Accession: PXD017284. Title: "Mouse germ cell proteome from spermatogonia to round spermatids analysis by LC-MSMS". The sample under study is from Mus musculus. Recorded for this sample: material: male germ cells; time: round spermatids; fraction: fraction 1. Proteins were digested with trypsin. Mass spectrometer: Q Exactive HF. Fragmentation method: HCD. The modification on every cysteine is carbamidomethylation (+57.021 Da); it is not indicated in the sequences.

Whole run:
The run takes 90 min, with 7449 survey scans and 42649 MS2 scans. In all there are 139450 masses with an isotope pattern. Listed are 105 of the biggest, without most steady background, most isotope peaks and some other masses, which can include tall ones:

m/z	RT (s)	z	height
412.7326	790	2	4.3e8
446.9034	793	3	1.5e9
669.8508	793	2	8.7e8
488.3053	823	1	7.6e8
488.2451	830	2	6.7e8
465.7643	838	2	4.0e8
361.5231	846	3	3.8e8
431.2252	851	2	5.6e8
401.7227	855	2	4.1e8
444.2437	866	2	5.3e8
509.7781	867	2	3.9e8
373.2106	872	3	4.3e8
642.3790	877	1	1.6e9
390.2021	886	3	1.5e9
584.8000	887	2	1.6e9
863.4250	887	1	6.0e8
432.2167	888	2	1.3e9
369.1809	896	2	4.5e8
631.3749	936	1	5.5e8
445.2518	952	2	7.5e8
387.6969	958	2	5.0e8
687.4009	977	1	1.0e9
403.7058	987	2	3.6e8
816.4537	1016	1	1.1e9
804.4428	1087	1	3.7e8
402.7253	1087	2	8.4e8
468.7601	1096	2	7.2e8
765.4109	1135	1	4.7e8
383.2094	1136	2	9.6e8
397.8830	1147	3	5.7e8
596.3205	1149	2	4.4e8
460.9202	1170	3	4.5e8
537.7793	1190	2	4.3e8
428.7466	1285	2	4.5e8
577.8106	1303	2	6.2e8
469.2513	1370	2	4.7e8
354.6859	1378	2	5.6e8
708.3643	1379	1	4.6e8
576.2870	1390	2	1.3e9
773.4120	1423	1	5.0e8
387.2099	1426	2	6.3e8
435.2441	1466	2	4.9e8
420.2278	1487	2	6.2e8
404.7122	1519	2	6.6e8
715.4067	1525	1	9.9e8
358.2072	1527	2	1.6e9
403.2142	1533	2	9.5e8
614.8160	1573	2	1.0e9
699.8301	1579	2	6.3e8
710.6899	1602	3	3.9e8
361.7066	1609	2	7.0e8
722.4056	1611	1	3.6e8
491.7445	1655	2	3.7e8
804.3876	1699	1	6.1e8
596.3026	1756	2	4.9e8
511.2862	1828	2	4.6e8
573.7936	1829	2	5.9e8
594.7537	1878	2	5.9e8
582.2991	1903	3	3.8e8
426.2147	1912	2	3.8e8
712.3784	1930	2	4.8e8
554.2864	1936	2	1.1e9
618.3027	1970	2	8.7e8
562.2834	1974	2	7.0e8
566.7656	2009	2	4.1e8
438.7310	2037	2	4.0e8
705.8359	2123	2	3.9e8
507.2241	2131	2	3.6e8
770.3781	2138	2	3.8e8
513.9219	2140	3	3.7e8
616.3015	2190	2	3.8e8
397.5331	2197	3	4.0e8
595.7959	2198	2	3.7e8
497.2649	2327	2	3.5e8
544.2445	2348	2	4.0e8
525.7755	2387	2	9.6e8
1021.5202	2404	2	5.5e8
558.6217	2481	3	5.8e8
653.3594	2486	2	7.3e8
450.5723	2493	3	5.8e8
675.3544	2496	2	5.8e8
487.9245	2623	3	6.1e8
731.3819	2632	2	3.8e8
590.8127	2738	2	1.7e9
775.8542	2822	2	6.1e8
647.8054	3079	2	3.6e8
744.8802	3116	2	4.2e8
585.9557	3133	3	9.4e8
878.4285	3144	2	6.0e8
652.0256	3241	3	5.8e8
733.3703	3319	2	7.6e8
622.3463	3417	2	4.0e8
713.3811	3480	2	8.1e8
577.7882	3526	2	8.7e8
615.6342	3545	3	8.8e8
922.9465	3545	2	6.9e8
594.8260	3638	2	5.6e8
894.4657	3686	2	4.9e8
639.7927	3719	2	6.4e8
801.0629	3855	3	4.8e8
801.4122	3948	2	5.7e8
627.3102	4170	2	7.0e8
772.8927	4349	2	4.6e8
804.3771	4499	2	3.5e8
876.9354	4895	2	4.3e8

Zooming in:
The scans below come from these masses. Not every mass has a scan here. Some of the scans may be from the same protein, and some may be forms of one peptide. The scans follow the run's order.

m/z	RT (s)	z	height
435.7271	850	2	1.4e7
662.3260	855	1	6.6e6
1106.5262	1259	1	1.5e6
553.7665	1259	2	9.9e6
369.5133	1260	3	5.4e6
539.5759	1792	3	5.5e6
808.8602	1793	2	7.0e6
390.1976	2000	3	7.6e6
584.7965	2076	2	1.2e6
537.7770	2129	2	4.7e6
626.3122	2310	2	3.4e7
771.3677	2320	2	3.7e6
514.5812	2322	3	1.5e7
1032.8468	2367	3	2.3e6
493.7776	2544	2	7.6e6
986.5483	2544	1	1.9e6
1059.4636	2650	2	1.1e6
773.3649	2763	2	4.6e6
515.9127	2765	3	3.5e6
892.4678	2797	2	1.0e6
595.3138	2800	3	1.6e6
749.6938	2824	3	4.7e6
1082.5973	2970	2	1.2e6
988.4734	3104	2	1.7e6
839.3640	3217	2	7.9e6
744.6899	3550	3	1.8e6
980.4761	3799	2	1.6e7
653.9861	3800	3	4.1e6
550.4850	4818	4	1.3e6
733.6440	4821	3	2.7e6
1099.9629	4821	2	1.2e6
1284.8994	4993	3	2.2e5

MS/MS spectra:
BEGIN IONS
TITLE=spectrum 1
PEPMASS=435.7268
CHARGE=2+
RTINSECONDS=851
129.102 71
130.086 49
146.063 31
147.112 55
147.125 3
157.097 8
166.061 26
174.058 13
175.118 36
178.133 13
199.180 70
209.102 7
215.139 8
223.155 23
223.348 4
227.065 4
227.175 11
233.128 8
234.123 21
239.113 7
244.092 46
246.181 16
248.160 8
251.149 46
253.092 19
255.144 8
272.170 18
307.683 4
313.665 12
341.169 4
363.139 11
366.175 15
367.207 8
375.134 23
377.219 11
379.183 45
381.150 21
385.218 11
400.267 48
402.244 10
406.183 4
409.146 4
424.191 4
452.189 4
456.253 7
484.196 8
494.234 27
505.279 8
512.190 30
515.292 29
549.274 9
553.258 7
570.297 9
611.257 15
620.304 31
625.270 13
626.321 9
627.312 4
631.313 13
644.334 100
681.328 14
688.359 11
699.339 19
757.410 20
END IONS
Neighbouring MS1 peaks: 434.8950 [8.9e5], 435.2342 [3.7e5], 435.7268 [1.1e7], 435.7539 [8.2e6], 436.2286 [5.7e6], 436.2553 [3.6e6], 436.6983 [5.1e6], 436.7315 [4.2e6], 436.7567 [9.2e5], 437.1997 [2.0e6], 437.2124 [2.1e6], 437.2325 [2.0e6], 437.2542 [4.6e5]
First choice: LHDQMVK, 99%
Source protein: Ubiquitin conjugation factor E4 A (Ube4a, E9Q735)
Fragment annotation: {"y1-H2O": 129.102, "y1-NH3": 130.086, "y1": 147.112, "a2": 223.155, "y2": 246.181, "b2": 251.149, "b3": 366.175, "internal-DQM": 375.134, "y3": 377.219, "y6++": 379.183, "internal-HDQ": 381.150, "b4": 494.234, "y4": 505.279, "internal-HDQM": 512.190, "y5": 620.304, "b5": 625.270}

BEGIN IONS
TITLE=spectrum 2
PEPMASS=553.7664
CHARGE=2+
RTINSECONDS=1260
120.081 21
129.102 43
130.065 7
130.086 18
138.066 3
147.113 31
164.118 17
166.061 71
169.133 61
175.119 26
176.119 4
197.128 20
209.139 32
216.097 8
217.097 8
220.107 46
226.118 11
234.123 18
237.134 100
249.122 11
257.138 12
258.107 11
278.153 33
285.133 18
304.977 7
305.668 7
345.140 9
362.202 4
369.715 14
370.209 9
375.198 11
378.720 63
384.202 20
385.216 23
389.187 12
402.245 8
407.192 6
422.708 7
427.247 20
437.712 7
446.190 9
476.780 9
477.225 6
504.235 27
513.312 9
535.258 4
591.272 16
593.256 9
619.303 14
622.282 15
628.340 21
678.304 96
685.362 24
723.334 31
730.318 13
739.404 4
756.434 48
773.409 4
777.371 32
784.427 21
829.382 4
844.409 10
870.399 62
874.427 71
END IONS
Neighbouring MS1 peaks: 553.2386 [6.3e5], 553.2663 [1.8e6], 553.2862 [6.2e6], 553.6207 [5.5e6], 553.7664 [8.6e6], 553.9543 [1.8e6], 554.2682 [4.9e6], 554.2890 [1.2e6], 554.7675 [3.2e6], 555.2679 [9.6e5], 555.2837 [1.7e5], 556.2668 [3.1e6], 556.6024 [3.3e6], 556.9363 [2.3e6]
First choice: VHFTSQEMK, 99%
Source protein: tRNA pseudouridine synthase Pus10 (Pus10, Q9D3U0)
Fragment annotation: {"imm F": 120.081, "y1-H2O": 129.102, "y1-NH3": 130.086, "y1": 147.113, "a2": 209.139, "b4-H2O++": 234.123, "b2": 237.134, "y2": 278.153, "internal-SQE": 345.140, "b3": 384.202, "y3-H2O": 389.187, "y3": 407.192, "internal-TSQE": 446.190, "y8++": 504.235, "y4": 535.258, "y5": 622.282, "y6": 723.334, "b7": 829.382, "y7": 870.399}
Likely co-fragmented peptide: RLDKDGVPVSSEAER (3+, m/z 553.29): y1 175.119, y3 375.198, b3 385.216, b4 513.312, y5 591.272, b5 628.340, y6 678.304, b6 685.362, y7 777.371, b7 784.427, y8 874.427

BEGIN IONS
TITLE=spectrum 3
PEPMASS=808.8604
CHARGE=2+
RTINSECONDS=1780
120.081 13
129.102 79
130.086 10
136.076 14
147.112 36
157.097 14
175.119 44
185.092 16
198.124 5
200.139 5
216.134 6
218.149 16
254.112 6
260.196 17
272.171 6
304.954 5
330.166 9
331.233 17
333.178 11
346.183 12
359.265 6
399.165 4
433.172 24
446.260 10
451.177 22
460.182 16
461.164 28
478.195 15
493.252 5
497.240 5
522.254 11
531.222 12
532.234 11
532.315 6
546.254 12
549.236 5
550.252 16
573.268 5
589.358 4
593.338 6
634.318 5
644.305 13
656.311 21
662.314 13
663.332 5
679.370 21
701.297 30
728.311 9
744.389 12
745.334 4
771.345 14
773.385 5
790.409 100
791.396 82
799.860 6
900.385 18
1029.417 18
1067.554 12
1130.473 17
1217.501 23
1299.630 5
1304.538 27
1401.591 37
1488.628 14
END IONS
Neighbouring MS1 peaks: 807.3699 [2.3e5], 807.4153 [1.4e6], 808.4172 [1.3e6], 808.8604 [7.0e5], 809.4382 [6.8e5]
First choice: KSPSSTEEDYFGNR, 99%
Source protein: 4930432K09Rik protein (Prr27, Q3SYJ2)
Fragment annotation: {"imm F": 120.081, "imm Y": 136.076, "y1": 175.119, "b2-H2O": 198.124, "b2": 216.134, "y3": 346.183, "y4": 493.252, "y5": 656.311, "y12++": 701.297, "y6": 771.345, "precursor-H2O++": 799.860, "y7": 900.385, "y8": 1029.417, "y9": 1130.473, "y10": 1217.501, "y11": 1304.538, "y12": 1401.591, "y13": 1488.628}

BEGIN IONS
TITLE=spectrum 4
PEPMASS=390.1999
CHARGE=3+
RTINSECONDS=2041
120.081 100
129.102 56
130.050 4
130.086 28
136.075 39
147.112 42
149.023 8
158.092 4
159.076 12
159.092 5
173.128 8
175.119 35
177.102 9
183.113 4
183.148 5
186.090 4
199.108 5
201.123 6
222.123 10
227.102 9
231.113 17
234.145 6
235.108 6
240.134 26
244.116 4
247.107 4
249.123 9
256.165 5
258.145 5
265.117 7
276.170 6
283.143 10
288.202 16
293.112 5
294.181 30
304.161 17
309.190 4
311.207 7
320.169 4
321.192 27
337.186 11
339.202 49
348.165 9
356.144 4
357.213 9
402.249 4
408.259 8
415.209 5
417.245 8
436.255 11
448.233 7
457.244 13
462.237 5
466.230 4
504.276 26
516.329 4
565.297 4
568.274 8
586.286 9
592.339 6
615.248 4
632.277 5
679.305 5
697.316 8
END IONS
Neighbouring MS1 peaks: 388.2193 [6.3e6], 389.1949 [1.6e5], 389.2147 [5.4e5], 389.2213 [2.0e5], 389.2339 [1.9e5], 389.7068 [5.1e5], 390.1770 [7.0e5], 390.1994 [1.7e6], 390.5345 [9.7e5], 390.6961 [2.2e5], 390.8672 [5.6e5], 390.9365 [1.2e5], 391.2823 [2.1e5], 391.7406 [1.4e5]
First choice: EKVPEEYFK, 99%
Source protein: Cyclin-Y-like protein 1 (Ccnyl1, D3YUJ3)
Fragment annotation: {"imm F": 120.081, "y1-H2O": 129.102, "y1-NH3": 130.086, "imm Y": 136.075, "y1": 147.112, "internal-PE-CO": 199.108, "internal-PE": 227.102, "b2-H2O": 240.134, "b2": 258.145, "internal-EY-CO": 265.117, "y2-H2O": 276.170, "internal-EY": 293.112, "y2": 294.181, "b3-H2O": 339.202, "b6-NH3++": 348.165, "internal-PEE": 356.144, "b3": 357.213, "b4-H2O": 436.255, "y3": 457.244, "b5-H2O": 565.297, "y4-H2O": 568.274, "y4": 586.286, "y5-H2O": 697.316}

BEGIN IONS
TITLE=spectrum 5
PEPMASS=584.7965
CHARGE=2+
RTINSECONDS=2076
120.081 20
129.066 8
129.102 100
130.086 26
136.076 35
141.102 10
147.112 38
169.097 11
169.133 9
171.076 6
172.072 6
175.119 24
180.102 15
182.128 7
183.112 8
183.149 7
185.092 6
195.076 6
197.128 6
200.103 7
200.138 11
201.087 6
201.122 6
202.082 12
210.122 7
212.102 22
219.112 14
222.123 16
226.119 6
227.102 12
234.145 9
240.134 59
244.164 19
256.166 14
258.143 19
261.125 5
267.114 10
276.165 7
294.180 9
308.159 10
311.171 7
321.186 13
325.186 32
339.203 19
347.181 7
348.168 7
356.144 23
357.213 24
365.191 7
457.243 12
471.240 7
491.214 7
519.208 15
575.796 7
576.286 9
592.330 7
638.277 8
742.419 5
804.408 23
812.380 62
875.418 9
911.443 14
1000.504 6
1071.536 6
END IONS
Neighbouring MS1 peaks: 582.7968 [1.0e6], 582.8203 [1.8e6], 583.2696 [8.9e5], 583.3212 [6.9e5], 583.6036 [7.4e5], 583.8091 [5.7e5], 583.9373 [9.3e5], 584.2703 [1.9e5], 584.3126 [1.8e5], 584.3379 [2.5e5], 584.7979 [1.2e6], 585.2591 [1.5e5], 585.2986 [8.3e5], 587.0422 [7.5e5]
Same neutral mass as scan 4, at another charge. Shared peaks include scan 4's b2, b3, y1, y2 and y3.
First choice: EKVPEEYFK, 99%
Source protein: Cyclin-Y-like protein 1 (Ccnyl1, D3YUJ3)
Fragment annotation: {"imm F": 120.081, "y1-H2O": 129.102, "y1-NH3": 130.086, "imm Y": 136.076, "y1": 147.112, "b2-H2O": 240.134, "b2": 258.143, "y2": 294.180, "b3-H2O": 339.203, "b6-NH3++": 348.168, "internal-PEE": 356.144, "b3": 357.213, "y3": 457.243, "internal-PEEY": 519.208, "precursor-H2O++": 575.796, "precursor-NH3++": 576.286, "y6": 812.380, "b7": 875.418, "y7": 911.443}

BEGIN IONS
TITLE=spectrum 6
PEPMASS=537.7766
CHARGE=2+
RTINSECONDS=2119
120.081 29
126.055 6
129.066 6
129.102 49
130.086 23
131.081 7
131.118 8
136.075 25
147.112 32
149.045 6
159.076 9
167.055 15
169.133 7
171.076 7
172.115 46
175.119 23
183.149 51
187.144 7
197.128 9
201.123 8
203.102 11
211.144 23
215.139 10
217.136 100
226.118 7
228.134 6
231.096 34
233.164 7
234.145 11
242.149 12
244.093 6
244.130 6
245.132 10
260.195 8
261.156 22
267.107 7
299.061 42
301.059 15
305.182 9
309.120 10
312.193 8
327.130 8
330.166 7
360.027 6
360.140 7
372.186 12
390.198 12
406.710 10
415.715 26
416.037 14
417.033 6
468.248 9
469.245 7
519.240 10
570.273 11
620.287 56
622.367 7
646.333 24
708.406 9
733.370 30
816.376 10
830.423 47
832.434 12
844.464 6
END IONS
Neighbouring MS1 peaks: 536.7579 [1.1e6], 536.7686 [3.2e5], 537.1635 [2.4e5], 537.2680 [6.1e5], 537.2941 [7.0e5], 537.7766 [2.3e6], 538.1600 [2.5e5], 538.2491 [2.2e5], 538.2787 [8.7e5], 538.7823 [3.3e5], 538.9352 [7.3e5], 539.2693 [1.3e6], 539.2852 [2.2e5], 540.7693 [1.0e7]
First choice: MLPLTEENK, 99%
Source protein: tRNA pseudouridine synthase Pus10 (Pus10, Q9D3U0)
Fragment annotation: {"y1-H2O": 129.102, "y1-NH3": 130.086, "y1": 147.112, "a2": 217.136, "y2-NH3": 244.130, "b2": 245.132, "y2": 261.156, "internal-PLT": 312.193, "internal-TEE": 360.140, "y3-H2O": 372.186, "y3": 390.198, "y7-H2O++": 406.710, "y7++": 415.715, "y4": 519.240, "internal-PLTEE": 570.273, "y5": 620.287, "y6": 733.370, "y7": 830.423}

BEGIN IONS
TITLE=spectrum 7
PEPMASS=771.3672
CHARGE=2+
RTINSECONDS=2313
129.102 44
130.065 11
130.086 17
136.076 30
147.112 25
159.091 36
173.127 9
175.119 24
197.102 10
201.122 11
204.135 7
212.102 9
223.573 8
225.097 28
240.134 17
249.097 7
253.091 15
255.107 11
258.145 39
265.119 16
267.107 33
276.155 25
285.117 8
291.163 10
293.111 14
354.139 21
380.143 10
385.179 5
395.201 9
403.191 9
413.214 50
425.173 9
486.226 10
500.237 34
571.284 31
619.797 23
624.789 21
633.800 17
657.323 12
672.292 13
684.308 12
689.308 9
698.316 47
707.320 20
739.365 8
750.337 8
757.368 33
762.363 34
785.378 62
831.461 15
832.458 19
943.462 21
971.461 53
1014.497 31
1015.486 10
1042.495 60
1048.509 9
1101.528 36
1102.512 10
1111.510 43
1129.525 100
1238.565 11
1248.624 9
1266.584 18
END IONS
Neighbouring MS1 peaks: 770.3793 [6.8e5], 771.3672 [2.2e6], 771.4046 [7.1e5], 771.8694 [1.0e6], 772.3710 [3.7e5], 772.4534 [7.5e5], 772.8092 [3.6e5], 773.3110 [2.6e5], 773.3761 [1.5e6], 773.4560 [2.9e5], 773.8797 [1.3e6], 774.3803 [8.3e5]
First choice: [+42.0106]-ADRDATLWASHEK, 99%
Source protein: Serine hydroxymethyltransferase, cytosolic (Shmt1, P50431)
Fragment annotation: {"y1-H2O": 129.102, "y1-NH3": 130.086, "y1": 147.112, "imm W": 159.091, "internal-SH-CO": 197.102, "internal-SH": 225.097, "internal-HE-H2O": 249.097, "y2-H2O": 258.145, "internal-HE": 267.107, "y2": 276.155, "internal-SHE": 354.139, "b3": 385.179, "y3-H2O": 395.201, "y3": 413.214, "b8++": 486.226, "y5": 571.284, "b11-H2O++": 624.789, "b11++": 633.800, "y11++": 657.323, "b6": 672.292, "b12-H2O++": 689.308, "b12++": 698.316, "y6": 757.368, "precursor-H2O++": 762.363, "b7": 785.378, "a8": 943.462, "b8": 971.461, "a9": 1014.497, "b9": 1042.495, "a10": 1101.528, "b10-H2O": 1111.510, "b10": 1129.525, "b11": 1266.584}

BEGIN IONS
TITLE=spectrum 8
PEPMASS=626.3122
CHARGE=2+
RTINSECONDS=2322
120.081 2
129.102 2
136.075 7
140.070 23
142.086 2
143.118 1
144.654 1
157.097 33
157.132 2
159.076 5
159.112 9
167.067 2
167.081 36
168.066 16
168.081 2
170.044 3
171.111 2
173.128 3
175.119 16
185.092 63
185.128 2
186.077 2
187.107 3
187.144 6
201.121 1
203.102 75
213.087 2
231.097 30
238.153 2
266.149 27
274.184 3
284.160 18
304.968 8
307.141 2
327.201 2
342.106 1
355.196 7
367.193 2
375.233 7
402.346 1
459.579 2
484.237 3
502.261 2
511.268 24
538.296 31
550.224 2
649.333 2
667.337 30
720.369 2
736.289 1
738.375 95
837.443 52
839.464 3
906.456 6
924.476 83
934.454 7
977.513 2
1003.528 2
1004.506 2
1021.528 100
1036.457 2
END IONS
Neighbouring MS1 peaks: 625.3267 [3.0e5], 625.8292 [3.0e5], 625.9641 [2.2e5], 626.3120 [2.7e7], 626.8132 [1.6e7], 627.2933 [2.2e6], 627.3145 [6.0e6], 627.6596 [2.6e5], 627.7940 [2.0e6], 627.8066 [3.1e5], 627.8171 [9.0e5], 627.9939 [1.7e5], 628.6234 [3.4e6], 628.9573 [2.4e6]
First choice: TEPSVAEYTVR, 99%
Source protein: DnaJ homolog subfamily C member 3 (Dnajc3, Q91YW3)
Fragment annotation: {"imm Y": 136.075, "internal-VA-CO": 143.118, "internal-PS-CO": 157.097, "internal-SV-CO": 159.112, "internal-PS-H2O": 167.081, "internal-VA": 171.111, "internal-TV-CO": 173.128, "y1": 175.119, "internal-PS": 185.092, "internal-SV": 187.107, "internal-TV": 201.121, "a2": 203.102, "b2-H2O": 213.087, "b2": 231.097, "internal-PSV-H2O": 266.149, "y2": 274.184, "internal-PSV": 284.160, "internal-PSVA": 355.196, "y3": 375.233, "internal-PSVAE": 484.237, "y9-H2O++": 502.261, "y9++": 511.268, "y4": 538.296, "y5-H2O": 649.333, "y5": 667.337, "y6-H2O": 720.369, "y6": 738.375, "y7": 837.443, "y8-H2O": 906.456, "y8": 924.476, "y9-NH3": 1004.506, "y9": 1021.528}

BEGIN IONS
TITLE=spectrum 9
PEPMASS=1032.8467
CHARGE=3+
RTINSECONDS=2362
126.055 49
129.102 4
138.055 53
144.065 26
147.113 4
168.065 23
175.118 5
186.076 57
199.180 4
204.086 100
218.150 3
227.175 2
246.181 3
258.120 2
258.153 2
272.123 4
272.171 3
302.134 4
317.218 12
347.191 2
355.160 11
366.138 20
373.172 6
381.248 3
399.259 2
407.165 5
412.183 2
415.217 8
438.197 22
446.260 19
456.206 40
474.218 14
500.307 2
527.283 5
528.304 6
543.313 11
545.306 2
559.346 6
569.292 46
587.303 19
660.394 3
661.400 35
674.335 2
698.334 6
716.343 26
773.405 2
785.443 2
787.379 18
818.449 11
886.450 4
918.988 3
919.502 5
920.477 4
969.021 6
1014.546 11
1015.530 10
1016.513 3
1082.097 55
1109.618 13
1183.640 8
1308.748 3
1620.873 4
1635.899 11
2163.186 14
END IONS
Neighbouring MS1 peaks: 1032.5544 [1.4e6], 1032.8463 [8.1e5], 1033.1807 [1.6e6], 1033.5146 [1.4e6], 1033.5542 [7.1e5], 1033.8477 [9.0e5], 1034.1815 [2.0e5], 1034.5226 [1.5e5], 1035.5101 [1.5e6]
First choice: LITAEPTEAKPQVLEPVEAK plus O-linked sugar of composition HexNAc3Hex2 (+933.344 Da), site not determined, 90%
Source protein: 4930432K09Rik protein (Prr27, Q3SYJ2)
Fragment annotation: {"y1-H2O": 129.102, "HexNAc fragment": 138.055, "HexNAc fragment": 144.065, "y1": 147.113, "HexNAc-2H2O": 168.065, "HexNAc-H2O": 186.076, "a2": 199.180, "HexNAc": 204.086, "y2": 218.150, "b2": 227.175, "internal-TAE": 302.134, "y3": 347.191, "HexHexNAc": 366.138, "b4-H2O": 381.248, "b4": 399.259, "internal-ITAE": 415.217, "y4": 446.260, "a5": 500.307, "internal-PTEAK": 527.283, "b5": 528.304, "y5": 543.313, "y7": 785.443, "y15++": 818.449, "y18++": 969.021, "Y0++": 1082.097, "y10": 1109.618, "Y1++": 1183.640, "y12": 1308.748, "b15": 1620.873, "y15": 1635.899, "Y0": 2163.186}

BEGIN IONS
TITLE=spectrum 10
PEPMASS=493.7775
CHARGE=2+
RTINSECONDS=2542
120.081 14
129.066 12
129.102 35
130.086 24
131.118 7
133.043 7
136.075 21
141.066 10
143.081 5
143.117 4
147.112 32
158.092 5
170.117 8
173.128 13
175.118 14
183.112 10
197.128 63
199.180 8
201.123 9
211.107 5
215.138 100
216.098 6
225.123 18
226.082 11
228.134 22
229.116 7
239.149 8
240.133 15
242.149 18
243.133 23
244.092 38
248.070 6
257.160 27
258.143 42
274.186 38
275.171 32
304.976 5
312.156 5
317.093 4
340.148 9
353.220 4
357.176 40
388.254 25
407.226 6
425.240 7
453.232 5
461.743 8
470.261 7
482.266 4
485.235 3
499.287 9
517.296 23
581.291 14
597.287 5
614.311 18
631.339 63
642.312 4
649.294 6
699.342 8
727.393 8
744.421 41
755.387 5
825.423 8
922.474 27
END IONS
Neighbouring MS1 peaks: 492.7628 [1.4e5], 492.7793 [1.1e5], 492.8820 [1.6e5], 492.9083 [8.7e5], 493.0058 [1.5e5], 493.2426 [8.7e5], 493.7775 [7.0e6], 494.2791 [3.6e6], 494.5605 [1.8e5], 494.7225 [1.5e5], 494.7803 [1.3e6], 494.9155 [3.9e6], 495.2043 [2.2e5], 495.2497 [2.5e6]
First choice: ELLNELQK, 99%
Source protein: tRNA pseudouridine synthase Pus10 (Pus10, Q9D3U0)
Fragment annotation: {"y1-H2O": 129.102, "y1-NH3": 130.086, "y1": 147.112, "a2": 215.138, "internal-NE-CO": 216.098, "b2-H2O": 225.123, "internal-NE-H2O": 226.082, "internal-LN": 228.134, "internal-LQ": 242.149, "b2": 243.133, "internal-NE": 244.092, "y2-H2O": 257.160, "y2-NH3": 258.143, "y2": 275.171, "internal-LNE": 357.176, "y3": 388.254, "b4-NH3": 453.232, "b4": 470.261, "internal-NELQ": 485.235, "y4-H2O": 499.287, "y4": 517.296, "b5-H2O": 581.291, "y5-NH3": 614.311, "y5": 631.339, "y6-NH3": 727.393, "y6": 744.421}

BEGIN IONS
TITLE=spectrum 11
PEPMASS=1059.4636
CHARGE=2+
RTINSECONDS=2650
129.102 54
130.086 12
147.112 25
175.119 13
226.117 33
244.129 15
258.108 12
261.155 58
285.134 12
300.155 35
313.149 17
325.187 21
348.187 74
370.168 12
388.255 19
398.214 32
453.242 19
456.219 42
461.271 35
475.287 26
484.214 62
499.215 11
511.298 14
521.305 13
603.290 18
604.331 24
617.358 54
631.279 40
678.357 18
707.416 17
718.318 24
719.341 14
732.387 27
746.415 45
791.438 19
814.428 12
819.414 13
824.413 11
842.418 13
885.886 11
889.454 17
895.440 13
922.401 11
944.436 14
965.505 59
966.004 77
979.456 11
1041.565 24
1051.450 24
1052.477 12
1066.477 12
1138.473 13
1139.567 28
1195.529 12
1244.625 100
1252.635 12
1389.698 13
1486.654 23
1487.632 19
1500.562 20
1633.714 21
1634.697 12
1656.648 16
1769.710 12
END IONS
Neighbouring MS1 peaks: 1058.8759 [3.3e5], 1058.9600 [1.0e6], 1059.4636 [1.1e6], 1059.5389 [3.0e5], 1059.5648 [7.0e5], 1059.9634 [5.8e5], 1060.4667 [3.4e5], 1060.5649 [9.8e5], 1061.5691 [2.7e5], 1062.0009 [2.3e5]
First choice: SSTAHFSGFESCSN[+0.9840]GVISNK as its M+1 isotope, 90%
Source protein: Ran-binding protein 9 (Ranbp9, P69566)
Fragment annotation: {"y1-H2O": 129.102, "y1-NH3": 130.086, "y1": 147.112, "y2-NH3": 244.129, "b3-H2O": 258.108, "y2": 261.155, "y3": 348.187, "a5": 456.219, "y4": 461.271, "b5": 484.214, "a6": 603.290, "y6": 617.358, "b6": 631.279, "b7": 718.318, "y7": 732.387, "y8": 819.414, "y16++": 885.886, "b9": 922.401, "y9": 979.456, "b10": 1051.450, "y10": 1066.477, "b11": 1138.473, "y11": 1195.529, "y14": 1486.654, "b14": 1500.562, "y15": 1633.714, "b16": 1656.648}

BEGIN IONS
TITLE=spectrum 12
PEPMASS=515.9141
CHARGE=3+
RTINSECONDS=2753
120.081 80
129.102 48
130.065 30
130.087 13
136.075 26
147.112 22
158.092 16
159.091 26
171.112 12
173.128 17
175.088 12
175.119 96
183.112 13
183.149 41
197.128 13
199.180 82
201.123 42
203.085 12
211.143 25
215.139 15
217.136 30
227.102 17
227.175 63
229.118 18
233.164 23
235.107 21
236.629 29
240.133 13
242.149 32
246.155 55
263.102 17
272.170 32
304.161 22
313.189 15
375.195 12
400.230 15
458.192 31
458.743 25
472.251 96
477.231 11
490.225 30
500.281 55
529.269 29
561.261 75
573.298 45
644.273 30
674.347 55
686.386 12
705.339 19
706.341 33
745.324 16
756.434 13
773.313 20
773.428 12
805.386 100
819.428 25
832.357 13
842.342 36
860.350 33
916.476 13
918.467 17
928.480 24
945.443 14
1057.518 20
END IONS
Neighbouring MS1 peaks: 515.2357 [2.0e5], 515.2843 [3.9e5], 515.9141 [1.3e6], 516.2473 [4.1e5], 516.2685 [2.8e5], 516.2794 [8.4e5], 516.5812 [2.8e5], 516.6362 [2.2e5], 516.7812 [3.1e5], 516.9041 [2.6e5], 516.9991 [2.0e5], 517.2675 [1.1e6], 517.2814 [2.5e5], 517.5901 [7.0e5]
First choice: DRGEWESLTPEAR, 99%
Source protein: Ubiquitin conjugation factor E4 A (Ube4a, E9Q735)
Fragment annotation: {"y1-NH3": 158.092, "imm W": 159.091, "y1": 175.119, "y4++": 236.629, "y2": 246.155, "y3": 375.195, "b4": 458.192, "y4": 472.251, "y5": 573.298, "b5": 644.273, "y6": 686.386, "a6": 745.324, "b6": 773.313, "y7": 773.428, "a7": 832.357, "b7-H2O": 842.342, "b7": 860.350}

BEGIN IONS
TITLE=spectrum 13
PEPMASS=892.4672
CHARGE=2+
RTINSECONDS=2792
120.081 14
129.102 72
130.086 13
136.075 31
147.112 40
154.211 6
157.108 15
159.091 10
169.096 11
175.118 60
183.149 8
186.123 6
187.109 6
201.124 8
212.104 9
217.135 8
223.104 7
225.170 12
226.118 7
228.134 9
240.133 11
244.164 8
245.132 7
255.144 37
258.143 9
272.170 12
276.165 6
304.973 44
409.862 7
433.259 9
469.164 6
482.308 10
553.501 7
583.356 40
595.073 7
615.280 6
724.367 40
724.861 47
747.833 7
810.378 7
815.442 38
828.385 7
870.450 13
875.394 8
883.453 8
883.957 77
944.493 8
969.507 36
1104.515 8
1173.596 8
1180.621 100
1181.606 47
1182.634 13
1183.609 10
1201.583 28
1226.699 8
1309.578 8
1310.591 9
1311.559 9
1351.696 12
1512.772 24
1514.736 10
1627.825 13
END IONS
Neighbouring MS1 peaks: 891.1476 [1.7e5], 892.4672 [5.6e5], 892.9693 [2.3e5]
First choice: RLYPAVDEQETPLPR, 99%
Source protein: Ran-binding protein 9 (Ranbp9, P69566)
Fragment annotation: {"imm Y": 136.075, "y1-H2O": 157.108, "y1": 175.118, "y2-NH3": 255.144, "y2": 272.170, "b3": 433.259, "y4": 482.308, "y5": 583.356, "b7": 815.442, "precursor-H2O++": 883.453, "precursor-NH3++": 883.957, "b8": 944.493, "y8": 969.507, "a10": 1173.596, "y10": 1183.609, "b10": 1201.583, "y12": 1351.696, "b13": 1512.772, "y13": 1514.736, "y14": 1627.825}

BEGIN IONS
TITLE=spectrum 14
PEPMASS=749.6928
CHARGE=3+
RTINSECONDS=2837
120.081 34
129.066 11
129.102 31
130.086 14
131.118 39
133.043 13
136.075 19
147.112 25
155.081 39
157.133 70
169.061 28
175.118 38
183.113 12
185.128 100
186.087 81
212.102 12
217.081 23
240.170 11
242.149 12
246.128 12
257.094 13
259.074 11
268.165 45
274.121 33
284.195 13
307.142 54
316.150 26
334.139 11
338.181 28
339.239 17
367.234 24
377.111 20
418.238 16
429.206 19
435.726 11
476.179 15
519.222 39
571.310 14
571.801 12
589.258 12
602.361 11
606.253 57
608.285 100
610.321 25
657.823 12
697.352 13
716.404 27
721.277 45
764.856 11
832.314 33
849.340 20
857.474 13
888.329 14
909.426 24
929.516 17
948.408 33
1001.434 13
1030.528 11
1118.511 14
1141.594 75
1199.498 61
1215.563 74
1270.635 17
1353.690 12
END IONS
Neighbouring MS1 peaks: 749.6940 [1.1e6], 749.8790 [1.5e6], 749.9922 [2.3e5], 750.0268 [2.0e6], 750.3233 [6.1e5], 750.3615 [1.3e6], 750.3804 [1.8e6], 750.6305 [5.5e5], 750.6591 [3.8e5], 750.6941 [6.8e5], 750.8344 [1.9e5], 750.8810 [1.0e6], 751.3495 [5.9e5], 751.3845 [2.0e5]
First choice: ICSEVLQM[+15.9949]EPDNVNALKDR, 99%
Source protein: DnaJ homolog subfamily C member 3 (Dnajc3, Q91YW3)
Fragment annotation: {"imm C(cam)": 133.043, "y1": 175.118, "a2": 246.128, "b2": 274.121, "y3": 418.238, "b5": 589.258, "y5": 602.361, "y6": 716.404, "y13-NH3++": 764.856, "y8": 929.516, "y10": 1141.594, "y11": 1270.635}

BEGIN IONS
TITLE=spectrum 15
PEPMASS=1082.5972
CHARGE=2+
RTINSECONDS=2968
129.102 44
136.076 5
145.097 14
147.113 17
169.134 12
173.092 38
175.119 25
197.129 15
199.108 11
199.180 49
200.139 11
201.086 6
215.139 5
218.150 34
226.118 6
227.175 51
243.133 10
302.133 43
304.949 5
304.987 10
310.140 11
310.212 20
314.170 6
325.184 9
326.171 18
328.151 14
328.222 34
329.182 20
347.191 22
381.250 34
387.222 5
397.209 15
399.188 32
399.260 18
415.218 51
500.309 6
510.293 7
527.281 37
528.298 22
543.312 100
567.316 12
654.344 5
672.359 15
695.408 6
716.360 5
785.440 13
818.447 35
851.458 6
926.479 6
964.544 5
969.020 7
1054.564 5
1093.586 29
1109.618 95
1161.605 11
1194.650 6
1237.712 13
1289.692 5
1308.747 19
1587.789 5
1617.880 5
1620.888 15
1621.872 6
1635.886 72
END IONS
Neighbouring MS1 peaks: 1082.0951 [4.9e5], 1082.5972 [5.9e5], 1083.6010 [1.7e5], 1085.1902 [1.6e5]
First choice: LITAEPTEAKPQVLEPVEAK as its M+1 isotope, 99%
Source protein: 4930432K09Rik protein (Prr27, Q3SYJ2)
Fragment annotation: {"y1-H2O": 129.102, "internal-TA-CO": 145.097, "y1": 147.113, "internal-PV-CO": 169.134, "internal-TA": 173.092, "internal-PV": 197.129, "internal-PT": 199.108, "a2": 199.180, "y2-H2O": 200.139, "internal-AE": 201.086, "internal-IT": 215.139, "y2": 218.150, "internal-PQ": 226.118, "b2": 227.175, "internal-LE": 243.133, "internal-TAE": 302.133, "internal-EPT-H2O": 310.140, "b3-H2O": 310.212, "internal-PQV": 325.184, "internal-EPV": 326.171, "internal-EPT": 328.151, "b3": 328.222, "y3-H2O": 329.182, "y3": 347.191, "b4-H2O": 381.250, "internal-PVEA": 397.209, "internal-TAEP": 399.188, "b4": 399.260, "internal-ITAE": 415.218, "a5": 500.309, "b5-H2O": 510.293, "internal-PTEAK": 527.281, "b5": 528.298, "y5": 543.312, "b11-H2O++": 567.316, "y6-H2O": 654.344, "y6": 672.359, "y7": 785.440, "y15++": 818.447, "b9": 926.479, "y18++": 969.020, "b10": 1054.564, "y10": 1109.618, "y11": 1237.712, "y12": 1308.747, "y15-H2O": 1617.880, "b15": 1620.888, "y15": 1635.886}

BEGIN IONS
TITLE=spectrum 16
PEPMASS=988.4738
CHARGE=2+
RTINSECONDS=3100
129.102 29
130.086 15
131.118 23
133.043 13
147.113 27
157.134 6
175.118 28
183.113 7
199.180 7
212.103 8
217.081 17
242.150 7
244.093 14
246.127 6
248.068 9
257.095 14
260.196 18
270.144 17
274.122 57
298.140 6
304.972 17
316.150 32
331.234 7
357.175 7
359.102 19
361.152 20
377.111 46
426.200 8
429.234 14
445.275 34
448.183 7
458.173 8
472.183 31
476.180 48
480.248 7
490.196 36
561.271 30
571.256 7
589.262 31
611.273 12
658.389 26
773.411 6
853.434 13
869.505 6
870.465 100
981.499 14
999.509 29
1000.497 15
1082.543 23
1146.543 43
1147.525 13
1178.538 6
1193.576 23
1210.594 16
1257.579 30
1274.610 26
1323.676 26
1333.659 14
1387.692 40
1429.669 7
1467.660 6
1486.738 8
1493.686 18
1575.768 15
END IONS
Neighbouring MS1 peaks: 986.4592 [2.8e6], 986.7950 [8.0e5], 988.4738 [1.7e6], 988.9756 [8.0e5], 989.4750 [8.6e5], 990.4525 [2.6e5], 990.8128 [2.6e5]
Compared with scan 14, the neutral mass is about 271.12 Da lighter. The peaks in common include that scan's b2 and b5. Shifted by that mass: that scan's y3 to 147.113 (y1 here), y5 to 331.234 (y3 here), y6 to 445.275 (y4 here), y8 to 658.389 (y6 here), y10 to 870.465 (y8 here).
First choice: ICSEVLQM[+15.9949]EPDNVNALK, 99%
Source protein: DnaJ homolog subfamily C member 3 (Dnajc3, Q91YW3)
Fragment annotation: {"y1-H2O": 129.102, "y1-NH3": 130.086, "imm C(cam)": 133.043, "y1": 147.113, "internal-SE": 217.081, "internal-LQ": 242.150, "a2": 246.127, "internal-CS": 248.068, "y2": 260.196, "b2": 274.122, "internal-SEV-H2O": 298.140, "internal-SEV": 316.150, "y3": 331.234, "internal-CSE-H2O": 359.102, "b3": 361.152, "internal-CSE": 377.111, "internal-PDNV": 426.200, "internal-SEVL": 429.234, "y4": 445.275, "b4-H2O": 472.183, "internal-CSEV": 476.180, "b4": 490.196, "a5": 561.271, "b5-H2O": 571.256, "b5": 589.262, "internal-PDNVNA": 611.273, "y6": 658.389, "y7": 773.411, "y8-NH3": 853.434, "y8": 870.465, "y9-H2O": 981.499, "y9": 999.509, "y10-CH4SO": 1082.543, "y10": 1146.543, "y11-NH3": 1257.579, "y11": 1274.610, "y12": 1387.692, "y13": 1486.738}

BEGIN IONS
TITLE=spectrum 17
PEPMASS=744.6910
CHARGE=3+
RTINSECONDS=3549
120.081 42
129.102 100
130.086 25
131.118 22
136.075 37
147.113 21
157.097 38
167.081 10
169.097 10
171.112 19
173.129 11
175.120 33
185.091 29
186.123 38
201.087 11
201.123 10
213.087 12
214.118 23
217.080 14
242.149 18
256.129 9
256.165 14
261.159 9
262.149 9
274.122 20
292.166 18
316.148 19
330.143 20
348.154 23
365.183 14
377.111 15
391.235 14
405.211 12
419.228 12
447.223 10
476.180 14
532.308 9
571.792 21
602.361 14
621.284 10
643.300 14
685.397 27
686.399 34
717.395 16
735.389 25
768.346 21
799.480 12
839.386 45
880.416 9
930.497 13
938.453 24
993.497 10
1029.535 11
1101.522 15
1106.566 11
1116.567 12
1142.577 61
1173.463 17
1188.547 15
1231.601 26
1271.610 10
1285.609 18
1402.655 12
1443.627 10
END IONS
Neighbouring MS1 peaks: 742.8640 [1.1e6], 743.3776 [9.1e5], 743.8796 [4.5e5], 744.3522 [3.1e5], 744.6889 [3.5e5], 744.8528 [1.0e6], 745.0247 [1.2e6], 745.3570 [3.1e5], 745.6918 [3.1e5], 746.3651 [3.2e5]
Relative to scan 14, this peptide measures about 15.01 Da lighter. Shared peaks include that scan's b2, y1 and y5.
First choice: ICSEVLQMEPDNVN[+0.9840]ALKDR, 70% / other, 30%
Source protein: DnaJ homolog subfamily C member 3 (Dnajc3, Q91YW3), if the peptide is right
Fragment annotation: {"y1": 175.120, "b2": 274.122, "y10++": 571.792, "y5": 602.361, "y6": 717.395, "y8": 930.497, "y10": 1142.577, "y11": 1271.610, "y12": 1402.655}

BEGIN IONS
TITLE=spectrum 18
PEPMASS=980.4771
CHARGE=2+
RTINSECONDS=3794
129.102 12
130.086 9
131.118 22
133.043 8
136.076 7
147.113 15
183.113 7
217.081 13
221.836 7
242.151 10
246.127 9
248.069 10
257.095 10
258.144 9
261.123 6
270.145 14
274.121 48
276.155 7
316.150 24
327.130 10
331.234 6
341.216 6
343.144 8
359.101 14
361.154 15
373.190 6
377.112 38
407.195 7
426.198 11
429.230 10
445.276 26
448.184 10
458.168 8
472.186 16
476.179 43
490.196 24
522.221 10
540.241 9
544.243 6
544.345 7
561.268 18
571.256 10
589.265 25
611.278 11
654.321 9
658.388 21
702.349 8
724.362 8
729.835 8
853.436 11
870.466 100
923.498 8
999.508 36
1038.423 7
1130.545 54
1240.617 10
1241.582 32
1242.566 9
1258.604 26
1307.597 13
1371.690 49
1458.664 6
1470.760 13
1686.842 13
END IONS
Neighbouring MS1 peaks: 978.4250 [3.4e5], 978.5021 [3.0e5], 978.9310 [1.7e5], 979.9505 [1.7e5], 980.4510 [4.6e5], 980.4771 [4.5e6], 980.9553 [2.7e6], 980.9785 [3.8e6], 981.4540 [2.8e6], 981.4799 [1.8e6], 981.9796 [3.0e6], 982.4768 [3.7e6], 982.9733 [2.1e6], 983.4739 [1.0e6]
Against scan 16, this peptide measures about 15.99 Da lighter. Shared peaks include scan 16's b4, b5, y1, y3, y4, y6, y8 and y9. Moved by the same mass: that scan's y10 to 1130.545, y11 to 1258.604, y12 to 1371.690, y13 to 1470.760.
First choice: ICSEVLQMEPDNVNALK, 99%
Source protein: DnaJ homolog subfamily C member 3 (Dnajc3, Q91YW3)
Fragment annotation: {"y1-H2O": 129.102, "y1-NH3": 130.086, "imm C(cam)": 133.043, "y1": 147.113, "internal-SE": 217.081, "internal-LQ": 242.151, "a2": 246.127, "internal-CS": 248.069, "b2": 274.121, "internal-SEV": 316.150, "internal-PDN": 327.130, "y3": 331.234, "internal-VLQ": 341.216, "b3-H2O": 343.144, "internal-CSE-H2O": 359.101, "b3": 361.154, "internal-LQM": 373.190, "internal-CSE": 377.112, "internal-PDNV": 426.198, "internal-SEVL": 429.230, "y4": 445.276, "b4-H2O": 472.186, "internal-CSEV": 476.179, "b4": 490.196, "internal-PDNVN": 540.241, "y5": 544.345, "a5": 561.268, "b5-H2O": 571.256, "b5": 589.265, "internal-PDNVNA": 611.278, "y6": 658.388, "b6": 702.349, "y8-NH3": 853.436, "y8": 870.466, "y9": 999.508, "y10": 1130.545, "y11-NH3": 1241.582, "y11": 1258.604, "y12": 1371.690, "y13": 1470.760, "y15": 1686.842}

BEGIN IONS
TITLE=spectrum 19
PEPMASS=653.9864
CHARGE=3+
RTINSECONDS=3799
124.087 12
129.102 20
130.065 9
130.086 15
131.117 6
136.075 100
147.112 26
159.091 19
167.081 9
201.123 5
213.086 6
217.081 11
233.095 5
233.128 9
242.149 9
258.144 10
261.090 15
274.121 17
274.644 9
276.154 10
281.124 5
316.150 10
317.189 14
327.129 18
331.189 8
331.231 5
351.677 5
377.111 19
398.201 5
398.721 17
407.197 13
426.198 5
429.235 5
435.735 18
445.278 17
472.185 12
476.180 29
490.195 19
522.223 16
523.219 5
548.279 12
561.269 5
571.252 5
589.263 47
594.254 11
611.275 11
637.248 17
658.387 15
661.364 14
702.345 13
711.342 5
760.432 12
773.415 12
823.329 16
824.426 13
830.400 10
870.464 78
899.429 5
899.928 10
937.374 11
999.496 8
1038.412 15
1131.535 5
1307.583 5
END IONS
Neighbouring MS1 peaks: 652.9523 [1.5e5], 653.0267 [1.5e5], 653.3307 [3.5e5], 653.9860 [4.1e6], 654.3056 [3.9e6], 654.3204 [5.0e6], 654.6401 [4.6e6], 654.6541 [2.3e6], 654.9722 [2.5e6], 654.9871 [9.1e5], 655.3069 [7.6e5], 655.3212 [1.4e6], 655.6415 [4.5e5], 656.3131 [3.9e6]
Same neutral mass as scan 18, at another charge and at about the same time. Shared peaks include that scan's b5, b6, y1, y3, y4, y6, y8 and y9.
First choice: ICSEVLQMEPDNVNALK, 99%
Source protein: DnaJ homolog subfamily C member 3 (Dnajc3, Q91YW3)
Fragment annotation: {"y1-H2O": 129.102, "y1-NH3": 130.086, "y1": 147.112, "b2": 274.121, "internal-SEV": 316.150, "internal-PDN": 327.129, "y3": 331.231, "internal-CSE": 377.111, "internal-PDNV": 426.198, "internal-SEVL": 429.235, "y8++": 435.735, "y4": 445.278, "b4-H2O": 472.185, "internal-CSEV": 476.180, "b4": 490.195, "a5": 561.269, "b5-H2O": 571.252, "b5": 589.263, "internal-PDNVNA": 611.275, "y6": 658.387, "b6": 702.345, "y7": 773.415, "b7": 830.400, "y8": 870.464, "y9": 999.496}

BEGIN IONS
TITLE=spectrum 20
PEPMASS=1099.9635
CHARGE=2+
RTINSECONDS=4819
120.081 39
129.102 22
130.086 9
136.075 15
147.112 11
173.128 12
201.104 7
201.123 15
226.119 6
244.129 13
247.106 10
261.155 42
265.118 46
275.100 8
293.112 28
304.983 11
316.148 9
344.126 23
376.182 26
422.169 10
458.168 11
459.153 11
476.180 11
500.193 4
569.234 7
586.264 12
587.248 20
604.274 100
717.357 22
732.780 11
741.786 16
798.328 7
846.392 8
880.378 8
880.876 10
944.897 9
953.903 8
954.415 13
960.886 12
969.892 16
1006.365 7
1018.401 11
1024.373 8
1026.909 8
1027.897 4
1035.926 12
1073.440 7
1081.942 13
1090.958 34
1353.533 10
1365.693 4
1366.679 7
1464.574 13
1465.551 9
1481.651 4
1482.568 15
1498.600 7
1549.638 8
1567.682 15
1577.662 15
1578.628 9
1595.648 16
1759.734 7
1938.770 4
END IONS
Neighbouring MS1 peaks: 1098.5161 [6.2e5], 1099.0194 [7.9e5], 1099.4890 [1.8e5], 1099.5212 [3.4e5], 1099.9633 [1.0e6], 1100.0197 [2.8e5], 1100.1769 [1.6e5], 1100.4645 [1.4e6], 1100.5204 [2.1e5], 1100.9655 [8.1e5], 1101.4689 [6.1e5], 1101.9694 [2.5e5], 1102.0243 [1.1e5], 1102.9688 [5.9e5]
First choice: EYFGGFGEVESIELPMDNK with a calcium ion in place of two protons (+37.947 Da); the site is not settled, 90%
Source protein: Heterogeneous nuclear ribonucleoprotein D0 (Hnrnpd, Q60668)
Fragment annotation: {"imm F": 120.081, "y1-H2O": 129.102, "y1-NH3": 130.086, "imm Y": 136.075, "y1": 147.112, "internal-SI-CO": 173.128, "internal-SI": 201.123, "y2-NH3": 244.129, "y2": 261.155, "a2": 265.118, "b2-H2O": 275.100, "b2": 293.112, "internal-VES": 316.148, "internal-PMD": 344.126, "y3": 376.182, "b3-H2O": 422.169, "internal-PMDN": 458.168, "y5-H2O": 586.264, "y5-NH3": 587.248, "y5": 604.274, "y6": 717.357, "y7": 846.392, "y16++": 880.378, "y16++ isotope": 880.876, "y17-H2O++": 944.897, "y17++": 953.903, "b9-H2O": 1006.365, "b9": 1024.373, "precursor-H2O++": 1090.958, "b12": 1353.533, "b13-H2O": 1464.574, "b13": 1482.568, "b14-H2O": 1577.662, "b14": 1595.648, "y16": 1759.734, "b17": 1938.770}

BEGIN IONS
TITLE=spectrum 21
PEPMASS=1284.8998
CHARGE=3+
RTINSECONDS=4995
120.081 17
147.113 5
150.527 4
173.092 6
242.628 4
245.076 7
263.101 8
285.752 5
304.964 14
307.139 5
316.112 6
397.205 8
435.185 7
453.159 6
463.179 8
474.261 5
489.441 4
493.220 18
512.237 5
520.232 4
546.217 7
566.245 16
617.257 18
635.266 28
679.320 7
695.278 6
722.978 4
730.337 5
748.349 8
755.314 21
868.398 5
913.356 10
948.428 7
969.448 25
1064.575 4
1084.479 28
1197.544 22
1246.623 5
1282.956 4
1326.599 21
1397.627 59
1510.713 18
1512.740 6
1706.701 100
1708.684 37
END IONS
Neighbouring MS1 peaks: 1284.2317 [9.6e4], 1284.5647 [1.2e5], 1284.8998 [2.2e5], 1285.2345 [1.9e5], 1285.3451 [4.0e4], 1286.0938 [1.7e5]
First choice: no confident match

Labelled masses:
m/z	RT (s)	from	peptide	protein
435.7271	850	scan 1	LHDQMVK	Ube4a
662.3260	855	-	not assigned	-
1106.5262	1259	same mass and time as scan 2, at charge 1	VHFTSQEMK	Pus10
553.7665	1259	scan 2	VHFTSQEMK	Pus10
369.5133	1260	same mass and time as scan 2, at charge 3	VHFTSQEMK	Pus10
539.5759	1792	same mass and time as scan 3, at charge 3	KSPSSTEEDYFGNR	Prr27
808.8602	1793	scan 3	KSPSSTEEDYFGNR	Prr27
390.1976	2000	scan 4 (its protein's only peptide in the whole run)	EKVPEEYFK	Ccnyl1 (rests on one peptide)
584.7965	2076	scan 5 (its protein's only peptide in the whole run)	EKVPEEYFK	Ccnyl1 (rests on one peptide)
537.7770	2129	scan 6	MLPLTEENK	Pus10
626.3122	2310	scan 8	TEPSVAEYTVR	Dnajc3
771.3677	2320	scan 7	[+42.0106]-ADRDATLWASHEK	Shmt1
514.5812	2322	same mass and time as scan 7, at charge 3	[+42.0106]-ADRDATLWASHEK	Shmt1
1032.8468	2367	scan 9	LITAEPTEAKPQVLEPVEAK, carrying O-linked sugar of composition HexNAc3Hex2 (+933.344 Da) at an undetermined site	Prr27
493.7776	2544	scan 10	ELLNELQK	Pus10
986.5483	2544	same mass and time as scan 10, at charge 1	ELLNELQK	Pus10
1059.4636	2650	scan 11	SSTAHFSGFESCSN[+0.9840]GVISNK as its M+1 isotope	Ranbp9
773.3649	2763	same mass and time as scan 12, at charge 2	DRGEWESLTPEAR	Ube4a
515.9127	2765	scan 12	DRGEWESLTPEAR	Ube4a
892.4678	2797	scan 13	RLYPAVDEQETPLPR	Ranbp9
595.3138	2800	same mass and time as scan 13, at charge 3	RLYPAVDEQETPLPR	Ranbp9
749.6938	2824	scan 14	ICSEVLQM[+15.9949]EPDNVNALKDR	Dnajc3
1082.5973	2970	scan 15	LITAEPTEAKPQVLEPVEAK as its M+1 isotope	Prr27
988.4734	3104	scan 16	ICSEVLQM[+15.9949]EPDNVNALK	Dnajc3
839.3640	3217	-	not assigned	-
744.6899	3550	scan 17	ICSEVLQMEPDNVN[+0.9840]ALKDR (uncertain)	Dnajc3, if the peptide is right
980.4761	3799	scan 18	ICSEVLQMEPDNVNALK	Dnajc3
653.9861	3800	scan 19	ICSEVLQMEPDNVNALK	Dnajc3
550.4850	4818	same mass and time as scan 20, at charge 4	EYFGGFGEVESIELPMDNK, carrying a calcium ion in place of two protons (+37.947 Da) at an undetermined site	Hnrnpd
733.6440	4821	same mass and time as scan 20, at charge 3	EYFGGFGEVESIELPMDNK with a calcium ion in place of two protons (+37.947 Da) (unlocalised)	Hnrnpd
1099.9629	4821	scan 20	EYFGGFGEVESIELPMDNK plus a calcium ion in place of two protons (+37.947 Da), site not determined	Hnrnpd
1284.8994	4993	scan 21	not assigned	-

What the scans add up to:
- Scans 1 and 12: 2 peptides of Ubiquitin conjugation factor E4 A (Ube4a, E9Q735). These scans cover residues 525-531 and 779-791 of its 1028 residues.
- Scans 2, 6 and 10: 3 peptides of tRNA pseudouridine synthase Pus10 (Pus10, Q9D3U0). These scans cover residues 1-9, 43-50 and 364-372 of its 527 residues.
- Scans 3, 9 and 15: 2 peptides of 4930432K09Rik protein (Prr27, Q3SYJ2). These scans cover residues 26-39 and 312-331 of its 352 residues.
- Scans 8, 14, 16, 18 and 19: 3 peptides of DnaJ homolog subfamily C member 3 (Dnajc3, Q91YW3). These scans cover residues 297-307 and 328-346 of its 504 residues. Scan 17 may belong here too.
- Scans 11 and 13: 2 peptides of Ran-binding protein 9 (Ranbp9, P69566). These scans cover residues 78-92 and 427-446 of its 653 residues.